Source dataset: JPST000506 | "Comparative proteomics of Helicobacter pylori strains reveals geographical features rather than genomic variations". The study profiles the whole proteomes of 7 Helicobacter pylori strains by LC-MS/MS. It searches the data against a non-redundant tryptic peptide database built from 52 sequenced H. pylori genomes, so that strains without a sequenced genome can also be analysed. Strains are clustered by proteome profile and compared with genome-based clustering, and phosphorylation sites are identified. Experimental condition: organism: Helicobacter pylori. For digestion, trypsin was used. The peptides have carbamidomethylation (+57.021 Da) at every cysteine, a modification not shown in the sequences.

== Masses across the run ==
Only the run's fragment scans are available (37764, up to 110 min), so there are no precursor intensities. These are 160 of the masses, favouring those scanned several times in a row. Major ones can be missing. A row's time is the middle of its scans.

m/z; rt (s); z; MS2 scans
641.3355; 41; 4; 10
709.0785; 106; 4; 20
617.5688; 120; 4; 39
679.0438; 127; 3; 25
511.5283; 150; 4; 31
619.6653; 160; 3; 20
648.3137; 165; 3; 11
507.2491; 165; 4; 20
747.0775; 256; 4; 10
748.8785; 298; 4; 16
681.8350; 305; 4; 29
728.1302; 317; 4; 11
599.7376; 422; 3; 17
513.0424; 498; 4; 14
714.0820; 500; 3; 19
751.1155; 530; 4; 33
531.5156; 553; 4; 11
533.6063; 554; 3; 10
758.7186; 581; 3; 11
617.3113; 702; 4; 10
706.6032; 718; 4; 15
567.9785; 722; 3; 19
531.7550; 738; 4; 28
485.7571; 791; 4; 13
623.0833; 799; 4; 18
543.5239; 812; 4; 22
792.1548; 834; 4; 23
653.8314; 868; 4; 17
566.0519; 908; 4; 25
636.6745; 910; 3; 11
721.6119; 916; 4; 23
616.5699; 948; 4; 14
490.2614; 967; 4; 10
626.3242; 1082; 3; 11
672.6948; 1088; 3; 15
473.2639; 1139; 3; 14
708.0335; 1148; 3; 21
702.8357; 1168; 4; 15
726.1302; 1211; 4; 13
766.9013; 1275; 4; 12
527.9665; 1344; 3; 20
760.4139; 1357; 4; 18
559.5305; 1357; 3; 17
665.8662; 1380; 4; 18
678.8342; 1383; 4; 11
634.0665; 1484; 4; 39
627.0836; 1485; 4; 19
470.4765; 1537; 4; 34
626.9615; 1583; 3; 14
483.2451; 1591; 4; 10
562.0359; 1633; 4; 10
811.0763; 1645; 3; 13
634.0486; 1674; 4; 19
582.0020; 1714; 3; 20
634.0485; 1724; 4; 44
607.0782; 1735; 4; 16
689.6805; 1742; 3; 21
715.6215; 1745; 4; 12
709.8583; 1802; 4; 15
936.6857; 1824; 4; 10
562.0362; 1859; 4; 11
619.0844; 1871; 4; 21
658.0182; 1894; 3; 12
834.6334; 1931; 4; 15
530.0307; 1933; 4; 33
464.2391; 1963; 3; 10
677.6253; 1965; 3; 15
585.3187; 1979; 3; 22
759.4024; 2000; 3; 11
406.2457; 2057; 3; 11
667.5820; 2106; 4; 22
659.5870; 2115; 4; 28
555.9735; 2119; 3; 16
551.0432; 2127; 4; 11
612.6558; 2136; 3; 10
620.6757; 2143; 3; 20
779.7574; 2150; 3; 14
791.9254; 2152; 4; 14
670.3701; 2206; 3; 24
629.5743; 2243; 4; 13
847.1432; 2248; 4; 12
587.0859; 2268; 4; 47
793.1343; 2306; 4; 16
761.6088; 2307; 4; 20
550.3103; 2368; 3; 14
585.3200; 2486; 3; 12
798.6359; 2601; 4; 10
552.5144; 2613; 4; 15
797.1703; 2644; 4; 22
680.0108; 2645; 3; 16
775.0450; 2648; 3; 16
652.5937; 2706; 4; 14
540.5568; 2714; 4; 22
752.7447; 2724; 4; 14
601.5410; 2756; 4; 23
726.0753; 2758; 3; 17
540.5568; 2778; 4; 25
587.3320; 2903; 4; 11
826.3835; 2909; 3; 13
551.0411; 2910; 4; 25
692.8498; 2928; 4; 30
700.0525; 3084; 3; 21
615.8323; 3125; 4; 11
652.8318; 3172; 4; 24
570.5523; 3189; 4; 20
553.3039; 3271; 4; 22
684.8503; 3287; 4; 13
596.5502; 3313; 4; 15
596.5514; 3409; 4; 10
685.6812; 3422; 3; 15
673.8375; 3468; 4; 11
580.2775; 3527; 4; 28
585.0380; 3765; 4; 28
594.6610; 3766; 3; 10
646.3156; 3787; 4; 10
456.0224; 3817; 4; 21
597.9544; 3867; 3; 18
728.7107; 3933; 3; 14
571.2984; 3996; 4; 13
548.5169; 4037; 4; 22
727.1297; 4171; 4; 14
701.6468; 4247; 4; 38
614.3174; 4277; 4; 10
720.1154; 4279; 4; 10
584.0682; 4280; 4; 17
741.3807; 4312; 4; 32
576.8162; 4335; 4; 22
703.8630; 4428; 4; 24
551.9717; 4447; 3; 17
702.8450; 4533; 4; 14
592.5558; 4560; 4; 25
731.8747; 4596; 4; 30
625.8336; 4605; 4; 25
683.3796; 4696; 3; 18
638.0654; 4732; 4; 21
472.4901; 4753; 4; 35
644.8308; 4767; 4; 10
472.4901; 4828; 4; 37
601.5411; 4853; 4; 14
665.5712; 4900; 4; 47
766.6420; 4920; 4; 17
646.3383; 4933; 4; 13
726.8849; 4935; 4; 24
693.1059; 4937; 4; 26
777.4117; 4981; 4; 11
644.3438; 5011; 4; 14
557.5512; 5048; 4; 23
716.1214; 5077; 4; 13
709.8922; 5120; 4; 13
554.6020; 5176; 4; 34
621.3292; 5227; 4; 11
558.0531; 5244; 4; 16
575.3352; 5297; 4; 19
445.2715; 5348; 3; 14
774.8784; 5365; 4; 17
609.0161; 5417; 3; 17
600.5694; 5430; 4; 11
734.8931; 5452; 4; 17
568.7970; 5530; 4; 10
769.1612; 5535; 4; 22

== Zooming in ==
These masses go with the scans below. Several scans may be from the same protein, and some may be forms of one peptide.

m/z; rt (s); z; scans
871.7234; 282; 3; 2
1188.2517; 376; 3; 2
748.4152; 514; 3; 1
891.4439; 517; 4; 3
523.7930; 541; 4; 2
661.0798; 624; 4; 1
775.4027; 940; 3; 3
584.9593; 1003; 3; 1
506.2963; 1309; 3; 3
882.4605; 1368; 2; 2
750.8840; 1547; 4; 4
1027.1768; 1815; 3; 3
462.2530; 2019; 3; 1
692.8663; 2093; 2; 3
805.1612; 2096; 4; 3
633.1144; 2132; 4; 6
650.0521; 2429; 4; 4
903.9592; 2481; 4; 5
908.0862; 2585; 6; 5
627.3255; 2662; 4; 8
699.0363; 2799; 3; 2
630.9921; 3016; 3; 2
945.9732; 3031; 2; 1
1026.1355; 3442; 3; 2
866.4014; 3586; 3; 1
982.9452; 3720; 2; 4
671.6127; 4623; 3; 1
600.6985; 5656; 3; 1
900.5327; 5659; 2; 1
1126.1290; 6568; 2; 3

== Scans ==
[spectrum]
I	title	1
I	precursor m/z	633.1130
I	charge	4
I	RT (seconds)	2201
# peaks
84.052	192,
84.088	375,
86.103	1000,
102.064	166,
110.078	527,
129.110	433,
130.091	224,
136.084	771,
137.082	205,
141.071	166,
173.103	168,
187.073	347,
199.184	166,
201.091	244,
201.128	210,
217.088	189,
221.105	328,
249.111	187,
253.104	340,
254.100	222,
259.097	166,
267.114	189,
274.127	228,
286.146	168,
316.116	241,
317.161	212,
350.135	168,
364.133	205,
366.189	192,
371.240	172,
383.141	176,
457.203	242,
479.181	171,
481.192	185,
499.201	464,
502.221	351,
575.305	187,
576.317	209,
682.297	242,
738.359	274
Candidate peptides: not identified

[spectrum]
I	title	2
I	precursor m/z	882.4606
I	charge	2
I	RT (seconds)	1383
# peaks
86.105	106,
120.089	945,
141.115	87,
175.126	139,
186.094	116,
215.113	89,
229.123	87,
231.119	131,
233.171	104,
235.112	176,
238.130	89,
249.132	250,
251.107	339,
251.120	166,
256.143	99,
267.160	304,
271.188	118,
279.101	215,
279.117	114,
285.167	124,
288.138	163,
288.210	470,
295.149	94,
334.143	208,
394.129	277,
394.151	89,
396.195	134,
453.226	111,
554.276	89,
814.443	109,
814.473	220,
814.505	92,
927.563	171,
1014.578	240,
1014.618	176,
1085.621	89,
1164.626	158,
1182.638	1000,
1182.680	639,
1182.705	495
Candidate peptides:
- ADFFTPASLGQVLEIR: 0.90
From: Acyl-CoA thioesterase YbgC (ybgC, P94842)
Explained peaks: b3 334.143; y7 814.473; y8 927.563; y9 1014.578; y10 1085.621; y11 1182.680

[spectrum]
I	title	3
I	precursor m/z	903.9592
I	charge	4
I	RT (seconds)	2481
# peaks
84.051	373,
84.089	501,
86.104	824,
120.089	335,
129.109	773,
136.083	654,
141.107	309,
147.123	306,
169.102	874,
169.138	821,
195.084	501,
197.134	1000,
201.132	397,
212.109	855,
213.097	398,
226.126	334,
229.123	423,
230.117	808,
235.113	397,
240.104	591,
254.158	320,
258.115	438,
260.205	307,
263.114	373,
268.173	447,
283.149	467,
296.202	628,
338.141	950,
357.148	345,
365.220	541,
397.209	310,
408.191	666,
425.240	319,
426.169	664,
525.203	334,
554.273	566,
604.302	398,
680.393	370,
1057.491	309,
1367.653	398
Candidate peptides:
- QEPAPVVEEKPAVESGTIIASIYFDFDKYEIK: 0.50
- QEPAPVVEEKPAIESGTIIASVYFDFDKYEIK: 0.10
More than one peptide fits the precursor and some of the fragments.
From: OmpA family protein (HGK51_05355, A0ABD7CDN8), if the peptide is right
Explained peaks for the first candidate: a2 230.117; b3-NH3 338.141; b4-H2O 408.191; b6-H2O 604.302; y5 680.393; y10 1367.653

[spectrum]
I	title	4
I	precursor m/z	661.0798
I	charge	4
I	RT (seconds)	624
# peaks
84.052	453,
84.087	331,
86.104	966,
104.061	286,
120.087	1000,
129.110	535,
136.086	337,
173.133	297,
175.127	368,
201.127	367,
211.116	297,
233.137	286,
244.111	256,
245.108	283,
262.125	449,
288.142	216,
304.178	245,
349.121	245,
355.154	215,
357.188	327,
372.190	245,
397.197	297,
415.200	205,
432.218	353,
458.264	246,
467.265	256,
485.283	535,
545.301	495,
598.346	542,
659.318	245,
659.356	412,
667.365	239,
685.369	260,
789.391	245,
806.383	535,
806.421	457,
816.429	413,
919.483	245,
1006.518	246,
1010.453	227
Candidate peptides: unidentified

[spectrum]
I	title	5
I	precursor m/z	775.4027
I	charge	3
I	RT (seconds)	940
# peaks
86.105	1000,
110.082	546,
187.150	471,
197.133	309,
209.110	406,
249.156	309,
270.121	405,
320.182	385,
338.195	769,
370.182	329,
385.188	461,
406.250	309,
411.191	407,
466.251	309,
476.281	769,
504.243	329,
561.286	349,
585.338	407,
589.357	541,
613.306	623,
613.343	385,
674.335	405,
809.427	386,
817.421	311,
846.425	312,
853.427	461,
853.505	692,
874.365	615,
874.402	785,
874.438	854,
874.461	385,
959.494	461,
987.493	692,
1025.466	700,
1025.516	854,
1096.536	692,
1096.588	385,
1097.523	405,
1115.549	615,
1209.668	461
Candidate peptides: unknown

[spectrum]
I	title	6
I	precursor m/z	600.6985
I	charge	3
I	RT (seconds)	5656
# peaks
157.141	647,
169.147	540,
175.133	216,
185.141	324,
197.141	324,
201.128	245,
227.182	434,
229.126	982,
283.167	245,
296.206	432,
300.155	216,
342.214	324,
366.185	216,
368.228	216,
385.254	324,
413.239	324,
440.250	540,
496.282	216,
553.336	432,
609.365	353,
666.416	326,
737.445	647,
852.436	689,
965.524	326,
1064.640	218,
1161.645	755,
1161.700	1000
Candidate peptides:
- IALDLLPVIDALLGAHR: 0.90
From: Protein GrpE (grpE, A0AAE7P6L2)
Explained peaks: y3-NH3 366.185; b4 413.239; y6 666.416; y7 737.445; y10 1064.640

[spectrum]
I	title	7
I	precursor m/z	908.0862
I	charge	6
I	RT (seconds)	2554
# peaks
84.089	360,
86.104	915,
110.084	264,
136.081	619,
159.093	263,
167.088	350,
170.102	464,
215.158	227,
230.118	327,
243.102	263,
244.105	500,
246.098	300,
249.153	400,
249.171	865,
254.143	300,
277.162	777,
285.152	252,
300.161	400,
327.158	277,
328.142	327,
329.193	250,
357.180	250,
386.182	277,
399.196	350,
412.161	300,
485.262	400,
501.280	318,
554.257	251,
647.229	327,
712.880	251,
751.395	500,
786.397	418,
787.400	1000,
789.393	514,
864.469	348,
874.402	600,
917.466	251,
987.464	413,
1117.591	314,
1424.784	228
Candidate peptides: unassigned

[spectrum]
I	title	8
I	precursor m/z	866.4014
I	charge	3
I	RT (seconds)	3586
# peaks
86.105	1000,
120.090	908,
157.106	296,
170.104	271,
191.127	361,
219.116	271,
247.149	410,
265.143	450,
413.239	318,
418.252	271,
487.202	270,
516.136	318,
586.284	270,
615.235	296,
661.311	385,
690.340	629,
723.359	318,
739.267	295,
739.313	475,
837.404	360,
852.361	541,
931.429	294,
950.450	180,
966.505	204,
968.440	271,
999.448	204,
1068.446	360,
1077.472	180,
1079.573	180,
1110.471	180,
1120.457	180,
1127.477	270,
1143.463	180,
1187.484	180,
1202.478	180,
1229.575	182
Candidate peptides:
- FVAFGGDGASYDIGLQFISGCMER: 0.60
From: PorB subunit of pyruvate:flavodoxin oxidoreductase (porB, O68224), if the peptide is right
Explained peaks: y1-H2O 157.106; b2 247.149; y6 739.267; y7 852.361; y8 999.448; y9-NH3 1110.471; y9 1127.477; b12 1187.484

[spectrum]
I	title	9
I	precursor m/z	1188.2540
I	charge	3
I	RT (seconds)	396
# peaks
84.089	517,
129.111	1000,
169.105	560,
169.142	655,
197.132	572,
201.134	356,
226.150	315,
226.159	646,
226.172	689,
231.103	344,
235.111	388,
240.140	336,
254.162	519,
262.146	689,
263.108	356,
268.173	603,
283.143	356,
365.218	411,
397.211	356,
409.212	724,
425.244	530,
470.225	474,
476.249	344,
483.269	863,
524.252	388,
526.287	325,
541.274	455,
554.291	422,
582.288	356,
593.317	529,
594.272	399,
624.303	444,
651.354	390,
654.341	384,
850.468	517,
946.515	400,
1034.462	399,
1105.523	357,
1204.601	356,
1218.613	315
Candidate peptides:
- EEPKQEPAPVVEEKPAVESGTIIASIYFDFDK: 0.60
From: OmpA family protein (HGK51_05355, A0ABD7CDN8), if the peptide is right
Explained peaks: y3 409.212; y9 1105.523; b11 1204.601; y10 1218.613

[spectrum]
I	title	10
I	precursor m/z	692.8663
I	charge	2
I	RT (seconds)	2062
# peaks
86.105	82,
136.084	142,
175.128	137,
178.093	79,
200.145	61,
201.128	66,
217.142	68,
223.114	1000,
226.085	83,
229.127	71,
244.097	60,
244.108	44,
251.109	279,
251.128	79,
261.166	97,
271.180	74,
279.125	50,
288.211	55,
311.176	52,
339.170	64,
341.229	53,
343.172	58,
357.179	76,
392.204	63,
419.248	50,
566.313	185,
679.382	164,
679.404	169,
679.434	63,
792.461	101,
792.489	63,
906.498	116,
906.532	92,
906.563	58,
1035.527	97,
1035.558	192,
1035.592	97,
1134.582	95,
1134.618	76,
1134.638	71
Candidate peptides:
- SYVENILFMLR: 0.99
From: Citrate synthase (gltA, P56062)
Explained peaks: b2 251.109; y2-NH3 271.180; y3 419.248; y4 566.313; y5 679.404; y6 792.489; y7 906.532; y9 1134.638

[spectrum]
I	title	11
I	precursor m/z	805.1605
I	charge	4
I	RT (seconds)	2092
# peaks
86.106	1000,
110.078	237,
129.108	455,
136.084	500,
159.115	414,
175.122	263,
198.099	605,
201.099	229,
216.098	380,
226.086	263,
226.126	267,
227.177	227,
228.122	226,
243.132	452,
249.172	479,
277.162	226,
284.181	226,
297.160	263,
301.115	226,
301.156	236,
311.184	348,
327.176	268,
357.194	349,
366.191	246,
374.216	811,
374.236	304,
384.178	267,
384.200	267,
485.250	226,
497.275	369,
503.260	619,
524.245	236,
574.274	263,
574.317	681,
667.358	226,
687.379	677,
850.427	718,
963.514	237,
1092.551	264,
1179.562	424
Candidate peptides:
- SVNTLLGLANDINQNLDDKSEIYIAEAGAR: 0.45
- SVNTLLGIANDINQNLDDKSEIYIAEAGAR: 0.45
I/L variants: identical fragment masses.
From: UDP-MurNac-pentapeptide presynthetase MurF (BIZ48_04145, A0A1Q9J9S4)
Explained peaks for the first candidate: a2 159.115; y1 175.122; y5-H2O^2 243.132; int AND 301.115; b3 301.156; y4-NH3 357.194; y4 374.216; y5-H2O 485.250; b5-H2O 497.275; y5 503.260; y7 687.379; y8 850.427; y9 963.514; y10 1092.551

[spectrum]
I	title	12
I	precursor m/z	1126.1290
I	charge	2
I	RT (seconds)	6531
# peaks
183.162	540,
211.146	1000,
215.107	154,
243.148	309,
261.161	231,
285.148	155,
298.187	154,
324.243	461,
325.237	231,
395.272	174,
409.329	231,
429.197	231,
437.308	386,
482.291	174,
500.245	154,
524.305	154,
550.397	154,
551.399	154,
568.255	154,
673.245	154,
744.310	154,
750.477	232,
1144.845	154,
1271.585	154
Candidate peptides: unidentified

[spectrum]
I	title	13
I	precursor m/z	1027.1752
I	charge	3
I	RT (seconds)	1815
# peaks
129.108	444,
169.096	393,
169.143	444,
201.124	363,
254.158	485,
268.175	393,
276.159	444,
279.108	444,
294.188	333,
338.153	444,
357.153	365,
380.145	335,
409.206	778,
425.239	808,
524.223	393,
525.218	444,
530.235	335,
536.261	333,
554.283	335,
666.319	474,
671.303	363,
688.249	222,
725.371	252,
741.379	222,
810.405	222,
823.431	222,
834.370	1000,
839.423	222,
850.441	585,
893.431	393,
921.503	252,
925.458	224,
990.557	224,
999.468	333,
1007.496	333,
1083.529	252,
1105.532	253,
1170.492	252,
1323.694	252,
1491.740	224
Candidate peptides:
- QEPAPVVEEKPAVESGTIIASIYFDFDK: 0.60
From: OmpA family protein (HGK51_05355, A0ABD7CDN8), if the peptide is right
Explained peaks: y3 409.206; int PVVE 425.239; b10^2 554.283; y5 671.303; y6 834.370; b8 850.441; y9 1105.532

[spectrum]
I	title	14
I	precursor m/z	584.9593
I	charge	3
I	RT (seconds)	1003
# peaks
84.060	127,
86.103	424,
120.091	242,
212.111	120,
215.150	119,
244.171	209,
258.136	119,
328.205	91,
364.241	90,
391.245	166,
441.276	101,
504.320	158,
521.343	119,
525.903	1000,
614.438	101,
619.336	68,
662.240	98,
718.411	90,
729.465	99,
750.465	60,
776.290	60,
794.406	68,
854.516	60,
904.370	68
Candidate peptides:
- QFDCELELVDLFPK: 0.60
From: Ribosomal RNA large subunit methyltransferase H (rlmH, O25603), if the peptide is right
Explained peaks: y4 504.320; y5 619.336; y6 718.411; b6-NH3 776.290

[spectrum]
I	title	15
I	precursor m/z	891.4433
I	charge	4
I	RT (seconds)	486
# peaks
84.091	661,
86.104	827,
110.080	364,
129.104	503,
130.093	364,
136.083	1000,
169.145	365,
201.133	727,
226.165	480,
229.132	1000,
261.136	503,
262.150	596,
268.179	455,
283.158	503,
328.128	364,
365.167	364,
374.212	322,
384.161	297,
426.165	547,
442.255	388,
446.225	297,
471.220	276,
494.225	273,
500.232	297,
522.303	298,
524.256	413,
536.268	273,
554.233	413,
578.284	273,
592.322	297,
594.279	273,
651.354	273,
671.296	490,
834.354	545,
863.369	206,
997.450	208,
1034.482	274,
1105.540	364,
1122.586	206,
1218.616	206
Candidate peptides:
- EEPKQEPAPVVEEKPAVESGTIIASIYFDFDK: 0.60
From: OmpA family protein (HGK51_05355, A0ABD7CDN8), if the peptide is right
Explained peaks: b5-H2O 594.279; y5 671.296; y6 834.354; y8 1034.482; b10 1105.540; y10 1218.616

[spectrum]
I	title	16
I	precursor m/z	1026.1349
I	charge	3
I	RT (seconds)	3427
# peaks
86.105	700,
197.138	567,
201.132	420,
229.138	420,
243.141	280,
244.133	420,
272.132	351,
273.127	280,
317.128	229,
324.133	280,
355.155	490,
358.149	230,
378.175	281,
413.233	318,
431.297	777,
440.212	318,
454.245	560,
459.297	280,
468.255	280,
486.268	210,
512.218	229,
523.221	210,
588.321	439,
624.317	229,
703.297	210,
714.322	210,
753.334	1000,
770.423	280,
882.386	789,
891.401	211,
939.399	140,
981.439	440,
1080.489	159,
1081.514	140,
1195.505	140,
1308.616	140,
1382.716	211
Candidate peptides: no peptide assigned

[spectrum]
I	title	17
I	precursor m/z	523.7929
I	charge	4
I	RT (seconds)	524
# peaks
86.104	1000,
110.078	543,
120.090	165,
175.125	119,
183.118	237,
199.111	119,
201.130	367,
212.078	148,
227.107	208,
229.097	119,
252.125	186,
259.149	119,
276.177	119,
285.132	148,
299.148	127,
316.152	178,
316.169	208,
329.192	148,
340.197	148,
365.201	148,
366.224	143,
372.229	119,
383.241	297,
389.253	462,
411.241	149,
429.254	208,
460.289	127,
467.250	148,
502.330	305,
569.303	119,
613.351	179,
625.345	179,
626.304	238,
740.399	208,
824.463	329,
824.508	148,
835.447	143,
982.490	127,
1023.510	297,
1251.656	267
Candidate peptides:
- INHFLGGLFHDLPEILTR: 0.60
From: Competence protein ComGF (BB451_06445, A0AB73SDU9), if the peptide is right
Explained peaks: y9^3 365.201; y3-NH3 372.229; y3 389.253; y4 502.330; b5 625.345; b8-NH3 835.447

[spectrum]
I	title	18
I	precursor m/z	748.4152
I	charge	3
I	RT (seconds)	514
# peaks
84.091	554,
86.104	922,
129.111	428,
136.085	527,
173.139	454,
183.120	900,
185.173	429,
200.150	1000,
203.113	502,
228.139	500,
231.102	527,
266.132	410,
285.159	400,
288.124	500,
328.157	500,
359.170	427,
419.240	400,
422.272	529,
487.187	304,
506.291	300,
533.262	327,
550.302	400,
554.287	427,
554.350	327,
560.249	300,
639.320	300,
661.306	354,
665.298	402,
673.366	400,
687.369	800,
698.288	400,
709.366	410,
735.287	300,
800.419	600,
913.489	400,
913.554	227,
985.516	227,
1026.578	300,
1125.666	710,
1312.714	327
Candidate peptides:
- QVIVTEGYLDVILLHQAGFK: 0.60
From: DNA primase (dnaG, P56064), if the peptide is right
Explained peaks: y4-NH3^2 203.113; b4-H2O 422.272; y5-NH3 533.262; y5 550.302; y6 687.369; b9-H2O 985.516; y10 1125.666; b12-H2O 1312.714

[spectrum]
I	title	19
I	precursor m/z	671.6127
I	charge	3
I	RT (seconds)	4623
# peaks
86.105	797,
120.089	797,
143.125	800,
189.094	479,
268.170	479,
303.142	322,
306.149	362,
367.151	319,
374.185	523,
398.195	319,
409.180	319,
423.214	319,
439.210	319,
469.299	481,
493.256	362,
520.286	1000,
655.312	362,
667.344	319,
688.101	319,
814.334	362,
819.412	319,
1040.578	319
Candidate peptides: none found

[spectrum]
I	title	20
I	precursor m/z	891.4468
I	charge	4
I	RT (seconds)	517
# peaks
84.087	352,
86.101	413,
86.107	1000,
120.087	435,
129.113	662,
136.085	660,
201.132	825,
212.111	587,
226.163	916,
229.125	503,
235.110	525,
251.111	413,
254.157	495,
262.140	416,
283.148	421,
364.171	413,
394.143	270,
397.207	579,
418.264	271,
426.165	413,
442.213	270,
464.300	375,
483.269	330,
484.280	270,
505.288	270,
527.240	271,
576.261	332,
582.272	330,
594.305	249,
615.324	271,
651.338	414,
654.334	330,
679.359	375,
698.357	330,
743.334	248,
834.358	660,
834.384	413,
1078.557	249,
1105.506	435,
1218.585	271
Candidate peptides:
- EEPKQEPAPVVEEKPAVESGTIIASIYFDFDK: 0.60
From: OmpA family protein (HGK51_05355, A0ABD7CDN8), if the peptide is right
Explained peaks: y2 262.140; b11-NH3^2 594.305; y6 834.358; y9 1105.506; y10 1218.585

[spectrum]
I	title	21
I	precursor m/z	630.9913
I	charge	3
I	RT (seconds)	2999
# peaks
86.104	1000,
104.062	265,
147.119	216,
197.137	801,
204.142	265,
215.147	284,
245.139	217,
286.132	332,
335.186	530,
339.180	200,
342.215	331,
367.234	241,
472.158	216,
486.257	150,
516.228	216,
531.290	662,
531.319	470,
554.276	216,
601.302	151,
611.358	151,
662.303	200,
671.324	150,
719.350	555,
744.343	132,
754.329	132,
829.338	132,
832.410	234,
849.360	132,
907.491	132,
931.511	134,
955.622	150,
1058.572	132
Candidate peptides:
- ILDAMGDLMVLGMPVMGK: 0.60
From: UDP-3-O-acyl-N-acetylglucosamine deacetylase (lpxC, O25692), if the peptide is right
Explained peaks: y5 531.290; b6 601.302; y7 719.350; y9 931.511

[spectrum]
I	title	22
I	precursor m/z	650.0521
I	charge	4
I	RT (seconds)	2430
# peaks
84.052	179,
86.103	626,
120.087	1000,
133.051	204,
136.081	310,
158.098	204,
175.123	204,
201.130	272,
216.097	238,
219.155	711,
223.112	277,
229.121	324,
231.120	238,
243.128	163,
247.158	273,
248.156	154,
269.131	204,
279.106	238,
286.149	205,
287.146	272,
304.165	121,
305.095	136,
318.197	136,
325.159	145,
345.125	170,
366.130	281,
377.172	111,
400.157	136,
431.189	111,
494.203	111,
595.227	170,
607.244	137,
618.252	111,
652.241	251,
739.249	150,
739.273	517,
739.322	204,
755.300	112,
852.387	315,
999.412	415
Candidate peptides:
- FVAFGGDGASYDIGLQFISGCMER: 0.60
From: PorB subunit of pyruvate:flavodoxin oxidoreductase (porB, O68224), if the peptide is right
Explained peaks: y2-H2O 286.149; y2 304.165; y4 595.227; y6 739.273

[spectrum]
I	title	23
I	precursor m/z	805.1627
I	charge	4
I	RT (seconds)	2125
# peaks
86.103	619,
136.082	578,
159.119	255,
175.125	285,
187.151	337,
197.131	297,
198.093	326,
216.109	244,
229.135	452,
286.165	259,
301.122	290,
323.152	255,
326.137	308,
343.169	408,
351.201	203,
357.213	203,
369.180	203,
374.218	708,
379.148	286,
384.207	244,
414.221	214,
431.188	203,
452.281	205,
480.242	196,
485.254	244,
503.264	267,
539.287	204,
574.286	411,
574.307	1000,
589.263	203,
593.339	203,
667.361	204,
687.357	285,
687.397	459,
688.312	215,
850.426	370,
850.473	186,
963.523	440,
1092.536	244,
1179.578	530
Candidate peptides:
- SVNTLLGLANDINQNLDDKSEIYIAEAGAR: 0.30
- SVNTLLGIANDINQNLDDKSEIYIAEAGAR: 0.30
I/L variants: identical fragment masses.
From: UDP-MurNac-pentapeptide presynthetase MurF (BIZ48_04145, A0A1Q9J9S4), if the peptide is right
Explained peaks for the first candidate: y4 374.218; y5-H2O 485.254; y5 503.264; y6 574.286; b7-H2O 667.361; y8 850.426; y9 963.523; y11 1179.578

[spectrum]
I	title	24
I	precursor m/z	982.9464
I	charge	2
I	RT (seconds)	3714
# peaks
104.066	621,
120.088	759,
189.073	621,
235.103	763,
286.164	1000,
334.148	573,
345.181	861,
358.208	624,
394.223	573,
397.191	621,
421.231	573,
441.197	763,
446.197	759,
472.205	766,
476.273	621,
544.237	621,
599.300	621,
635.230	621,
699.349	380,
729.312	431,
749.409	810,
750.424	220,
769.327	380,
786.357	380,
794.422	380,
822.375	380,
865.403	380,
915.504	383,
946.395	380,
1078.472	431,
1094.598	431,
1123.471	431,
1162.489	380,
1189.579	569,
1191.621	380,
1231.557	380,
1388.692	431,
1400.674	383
Candidate peptides:
- MGLFEGVWVCSFEEFK: 0.60
From: Caldesmon (AA973_05110, A0A1A9H9B8), if the peptide is right
Explained peaks: y6-NH3 769.327; y6 786.357; y7 946.395; y9 1231.557

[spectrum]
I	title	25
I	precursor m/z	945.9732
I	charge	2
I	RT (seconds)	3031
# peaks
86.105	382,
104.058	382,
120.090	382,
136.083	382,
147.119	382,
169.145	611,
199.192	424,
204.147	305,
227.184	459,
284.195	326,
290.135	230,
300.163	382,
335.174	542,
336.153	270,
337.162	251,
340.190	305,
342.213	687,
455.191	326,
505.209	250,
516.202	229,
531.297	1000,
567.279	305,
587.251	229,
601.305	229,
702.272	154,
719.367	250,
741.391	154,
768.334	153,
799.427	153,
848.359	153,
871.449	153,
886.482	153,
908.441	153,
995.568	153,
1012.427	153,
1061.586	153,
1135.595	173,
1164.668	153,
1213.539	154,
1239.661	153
Candidate peptides:
- ILDAMGDLMVLGMPVMGK: 0.60
From: UDP-3-O-acyl-N-acetylglucosamine deacetylase (lpxC, O25692), if the peptide is right
Explained peaks: y3 335.174; y5 531.297; b6 601.305; y7 719.367

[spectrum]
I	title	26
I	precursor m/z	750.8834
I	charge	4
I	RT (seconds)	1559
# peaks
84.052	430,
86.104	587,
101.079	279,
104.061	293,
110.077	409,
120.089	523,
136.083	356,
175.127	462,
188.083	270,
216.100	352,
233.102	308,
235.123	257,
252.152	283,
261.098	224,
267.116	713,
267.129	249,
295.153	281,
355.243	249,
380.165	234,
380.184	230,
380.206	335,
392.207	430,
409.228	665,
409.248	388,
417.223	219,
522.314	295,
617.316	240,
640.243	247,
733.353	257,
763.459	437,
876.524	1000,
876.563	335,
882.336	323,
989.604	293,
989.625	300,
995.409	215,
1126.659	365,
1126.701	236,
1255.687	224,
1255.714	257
Candidate peptides:
- MEQNHQNLQSQFFIEHILQILPHR: 0.50
- (+42.01)-M(+15.99)EPSHQNLQSQFFIEHILQILPHR: 0.40
More than one peptide fits the precursor and some of the fragments.
From: 3-hydroxyacyl-[acyl-carrier-protein] dehydratase FabZ (fabZ, A0A0J8JTU1), if the peptide is right
Explained peaks for the first candidate: y2-NH3 295.153; int QNH 380.165; y3-NH3 392.207; y3 409.228; y4 522.314; b5 640.243; y6 763.459; y7 876.524; b7 882.336; y8 989.625; y9 1126.701; y10 1255.714

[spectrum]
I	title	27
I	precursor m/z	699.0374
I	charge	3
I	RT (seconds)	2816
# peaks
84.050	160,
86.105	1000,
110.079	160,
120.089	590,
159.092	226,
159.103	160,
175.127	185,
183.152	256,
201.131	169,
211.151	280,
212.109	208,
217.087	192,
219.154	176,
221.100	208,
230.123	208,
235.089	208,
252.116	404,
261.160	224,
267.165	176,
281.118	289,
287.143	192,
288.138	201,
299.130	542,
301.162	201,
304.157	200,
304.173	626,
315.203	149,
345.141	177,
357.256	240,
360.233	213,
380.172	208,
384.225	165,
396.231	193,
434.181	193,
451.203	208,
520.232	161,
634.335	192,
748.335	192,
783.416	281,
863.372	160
Candidate peptides:
- NHQAYFLDIPLFFEVGGK: 0.60
From: Dephospho-CoA kinase (coaE, O25502), if the peptide is right
Explained peaks: y3 261.160; b5-NH3^2 299.130; b3 380.172; b4-NH3 434.181; b4 451.203; y7 783.416

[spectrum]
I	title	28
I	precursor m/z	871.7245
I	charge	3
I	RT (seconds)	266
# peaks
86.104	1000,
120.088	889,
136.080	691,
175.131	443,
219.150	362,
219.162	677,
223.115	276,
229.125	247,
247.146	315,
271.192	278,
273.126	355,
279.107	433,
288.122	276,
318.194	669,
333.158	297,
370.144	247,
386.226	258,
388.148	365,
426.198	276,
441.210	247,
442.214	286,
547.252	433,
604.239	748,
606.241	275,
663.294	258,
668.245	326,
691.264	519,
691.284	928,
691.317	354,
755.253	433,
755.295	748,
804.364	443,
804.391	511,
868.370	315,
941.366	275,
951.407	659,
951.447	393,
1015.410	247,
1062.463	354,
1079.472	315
Candidate peptides:
- FVAFGGDGASYDIGLQFISGCM(+15.99)ER: 0.60
From: PorB subunit of pyruvate:flavodoxin oxidoreductase (porB, O68224), if the peptide is right
Explained peaks: a2 219.150; b2 247.146; y5 668.245; y6-CH4SO 691.284; y6 755.295; b9-H2O 804.364; y7 868.370; y17-H2O^2 951.447

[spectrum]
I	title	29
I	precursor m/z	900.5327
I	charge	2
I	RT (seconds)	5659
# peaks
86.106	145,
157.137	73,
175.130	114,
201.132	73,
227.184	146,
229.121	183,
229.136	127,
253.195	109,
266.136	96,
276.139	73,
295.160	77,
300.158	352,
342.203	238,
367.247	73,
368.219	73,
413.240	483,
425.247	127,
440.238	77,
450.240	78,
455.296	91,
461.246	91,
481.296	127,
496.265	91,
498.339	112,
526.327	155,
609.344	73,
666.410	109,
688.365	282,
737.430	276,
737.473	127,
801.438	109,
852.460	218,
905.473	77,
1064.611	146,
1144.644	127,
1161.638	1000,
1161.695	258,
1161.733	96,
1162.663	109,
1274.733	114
The same neutral mass as scan 6, in a different charge state and at about the same time. Recurring here: that scan's b4, y6 and y7.
Candidate peptides:
- IALDLLPVIDALLGAHR: 0.98
From: Protein GrpE (grpE, A0AAE7P6L2)
Explained peaks: int ALD 300.158; int LDL 342.203; b4 413.240; y4 440.238; b5 526.327; y6 666.410; y7 737.430; y8 852.460; y10 1064.611; y11-NH3 1144.644; y11 1161.695; y12 1274.733

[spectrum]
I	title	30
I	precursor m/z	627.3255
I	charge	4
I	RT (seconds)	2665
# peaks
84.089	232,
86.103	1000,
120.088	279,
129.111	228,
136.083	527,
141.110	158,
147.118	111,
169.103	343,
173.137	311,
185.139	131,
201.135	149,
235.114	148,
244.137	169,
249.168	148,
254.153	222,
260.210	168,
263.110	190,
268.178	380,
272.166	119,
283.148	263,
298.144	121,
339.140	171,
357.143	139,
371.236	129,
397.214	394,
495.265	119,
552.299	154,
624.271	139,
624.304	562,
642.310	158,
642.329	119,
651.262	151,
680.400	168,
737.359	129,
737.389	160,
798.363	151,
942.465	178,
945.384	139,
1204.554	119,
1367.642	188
Candidate peptides:
- PAVESGTIIASIYFDFDKYEIK: 0.60
From: OmpA family protein (HGK51_05355, A0ABD7CDN8), if the peptide is right
Explained peaks: y3-H2O 371.236; b4 397.214; y4 552.299; b7-H2O 624.304; b7 642.310; y5 680.400; b8-H2O 737.389; y10 1367.642

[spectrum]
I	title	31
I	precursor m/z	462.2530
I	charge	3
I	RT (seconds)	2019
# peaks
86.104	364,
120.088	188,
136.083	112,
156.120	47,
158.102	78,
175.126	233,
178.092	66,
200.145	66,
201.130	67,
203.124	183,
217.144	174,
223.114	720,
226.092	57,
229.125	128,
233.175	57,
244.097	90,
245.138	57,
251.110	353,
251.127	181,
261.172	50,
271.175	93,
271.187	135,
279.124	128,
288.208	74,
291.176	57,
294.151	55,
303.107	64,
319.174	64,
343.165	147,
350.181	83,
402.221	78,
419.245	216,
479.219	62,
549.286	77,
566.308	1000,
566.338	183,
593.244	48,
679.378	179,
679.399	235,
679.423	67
The same neutral mass as scan 10, in a different charge state. Shared peaks include scan 10's y3, y4 and y5.
Candidate peptides:
- SYVENILFMLR: 0.99
From: Citrate synthase (gltA, P56062)
Explained peaks: y2-NH3 271.175; y2 288.208; int VEN 343.165; y3-NH3 402.221; y3 419.245; b4 479.219; y4-NH3 549.286; y4 566.308; y5 679.399

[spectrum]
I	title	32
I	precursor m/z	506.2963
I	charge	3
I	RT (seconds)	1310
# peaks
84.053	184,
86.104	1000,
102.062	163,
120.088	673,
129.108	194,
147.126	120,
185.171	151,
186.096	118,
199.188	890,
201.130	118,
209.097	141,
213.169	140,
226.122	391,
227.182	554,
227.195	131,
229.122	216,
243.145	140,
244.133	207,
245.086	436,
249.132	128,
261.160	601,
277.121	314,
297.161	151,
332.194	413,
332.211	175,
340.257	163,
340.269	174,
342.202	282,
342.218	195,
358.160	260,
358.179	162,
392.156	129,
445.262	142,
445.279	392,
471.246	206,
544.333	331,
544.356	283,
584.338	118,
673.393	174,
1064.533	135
Candidate peptides:
- LILIDEFEVLANK: 0.99
From: Potassium transporter TrkA (F7218_00895, A0A7K1NZ18)
Explained peaks: y2-H2O 243.145; y2-NH3 244.133; y2 261.160; y3 332.194; b3 340.257; y4 445.279; y5 544.356; y6 673.393; y9 1064.533

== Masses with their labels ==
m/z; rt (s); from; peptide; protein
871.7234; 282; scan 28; FVAFGGDGASYDIGLQFISGCM(+15.99)ER (uncertain); porB, if the peptide is right
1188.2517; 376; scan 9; EEPKQEPAPVVEEKPAVESGTIIASIYFDFDK (uncertain); OmpA family protein (A0ABD7CDN8), if the peptide is right
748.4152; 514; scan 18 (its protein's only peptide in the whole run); QVIVTEGYLDVILLHQAGFK (uncertain); dnaG, if the peptide is right (rests on one peptide)
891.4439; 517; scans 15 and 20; EEPKQEPAPVVEEKPAVESGTIIASIYFDFDK (uncertain); OmpA family protein (A0ABD7CDN8), if the peptide is right
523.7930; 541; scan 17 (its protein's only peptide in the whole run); INHFLGGLFHDLPEILTR (uncertain); Competence protein ComGF (A0AB73SDU9), if the peptide is right (rests on one peptide)
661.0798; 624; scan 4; unknown; -
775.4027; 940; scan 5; unknown; -
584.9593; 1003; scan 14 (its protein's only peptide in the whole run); QFDCELELVDLFPK (uncertain); rlmH, if the peptide is right (rests on one peptide)
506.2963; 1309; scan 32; LILIDEFEVLANK; Potassium transporter TrkA (A0A7K1NZ18)
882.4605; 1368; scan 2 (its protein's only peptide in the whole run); ADFFTPASLGQVLEIR; ybgC (rests on one peptide)
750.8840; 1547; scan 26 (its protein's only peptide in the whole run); MEQNHQNLQSQFFIEHILQILPHR (only a guess); fabZ, if the peptide is right (rests on one peptide)
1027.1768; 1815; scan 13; QEPAPVVEEKPAVESGTIIASIYFDFDK (uncertain); OmpA family protein (A0ABD7CDN8), if the peptide is right
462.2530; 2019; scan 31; SYVENILFMLR; gltA
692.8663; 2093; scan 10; SYVENILFMLR; gltA
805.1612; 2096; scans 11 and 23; SVNTLLGLANDINQNLDDKSEIYIAEAGAR (I or L uncertain); UDP-MurNac-pentapeptide presynthetase MurF (A0A1Q9J9S4)
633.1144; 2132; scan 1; unknown; -
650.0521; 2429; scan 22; FVAFGGDGASYDIGLQFISGCMER (uncertain); porB, if the peptide is right
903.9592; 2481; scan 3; QEPAPVVEEKPAVESGTIIASIYFDFDKYEIK (uncertain); OmpA family protein (A0ABD7CDN8), if the peptide is right
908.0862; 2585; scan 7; unknown; -
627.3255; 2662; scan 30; PAVESGTIIASIYFDFDKYEIK (uncertain); OmpA family protein (A0ABD7CDN8), if the peptide is right
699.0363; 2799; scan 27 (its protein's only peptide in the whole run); NHQAYFLDIPLFFEVGGK (uncertain); coaE, if the peptide is right (rests on one peptide)
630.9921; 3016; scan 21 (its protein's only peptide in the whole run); ILDAMGDLMVLGMPVMGK (uncertain); lpxC, if the peptide is right (rests on one peptide)
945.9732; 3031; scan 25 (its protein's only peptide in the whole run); ILDAMGDLMVLGMPVMGK (uncertain); lpxC, if the peptide is right (rests on one peptide)
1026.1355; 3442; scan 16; unknown; -
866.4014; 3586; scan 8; FVAFGGDGASYDIGLQFISGCMER (uncertain); porB, if the peptide is right
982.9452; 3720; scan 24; MGLFEGVWVCSFEEFK (uncertain); Caldesmon (A0A1A9H9B8), if the peptide is right
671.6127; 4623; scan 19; unknown; -
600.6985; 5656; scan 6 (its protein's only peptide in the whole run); IALDLLPVIDALLGAHR; grpE (rests on one peptide)
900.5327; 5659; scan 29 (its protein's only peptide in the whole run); IALDLLPVIDALLGAHR; grpE (rests on one peptide)
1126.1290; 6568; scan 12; unknown; -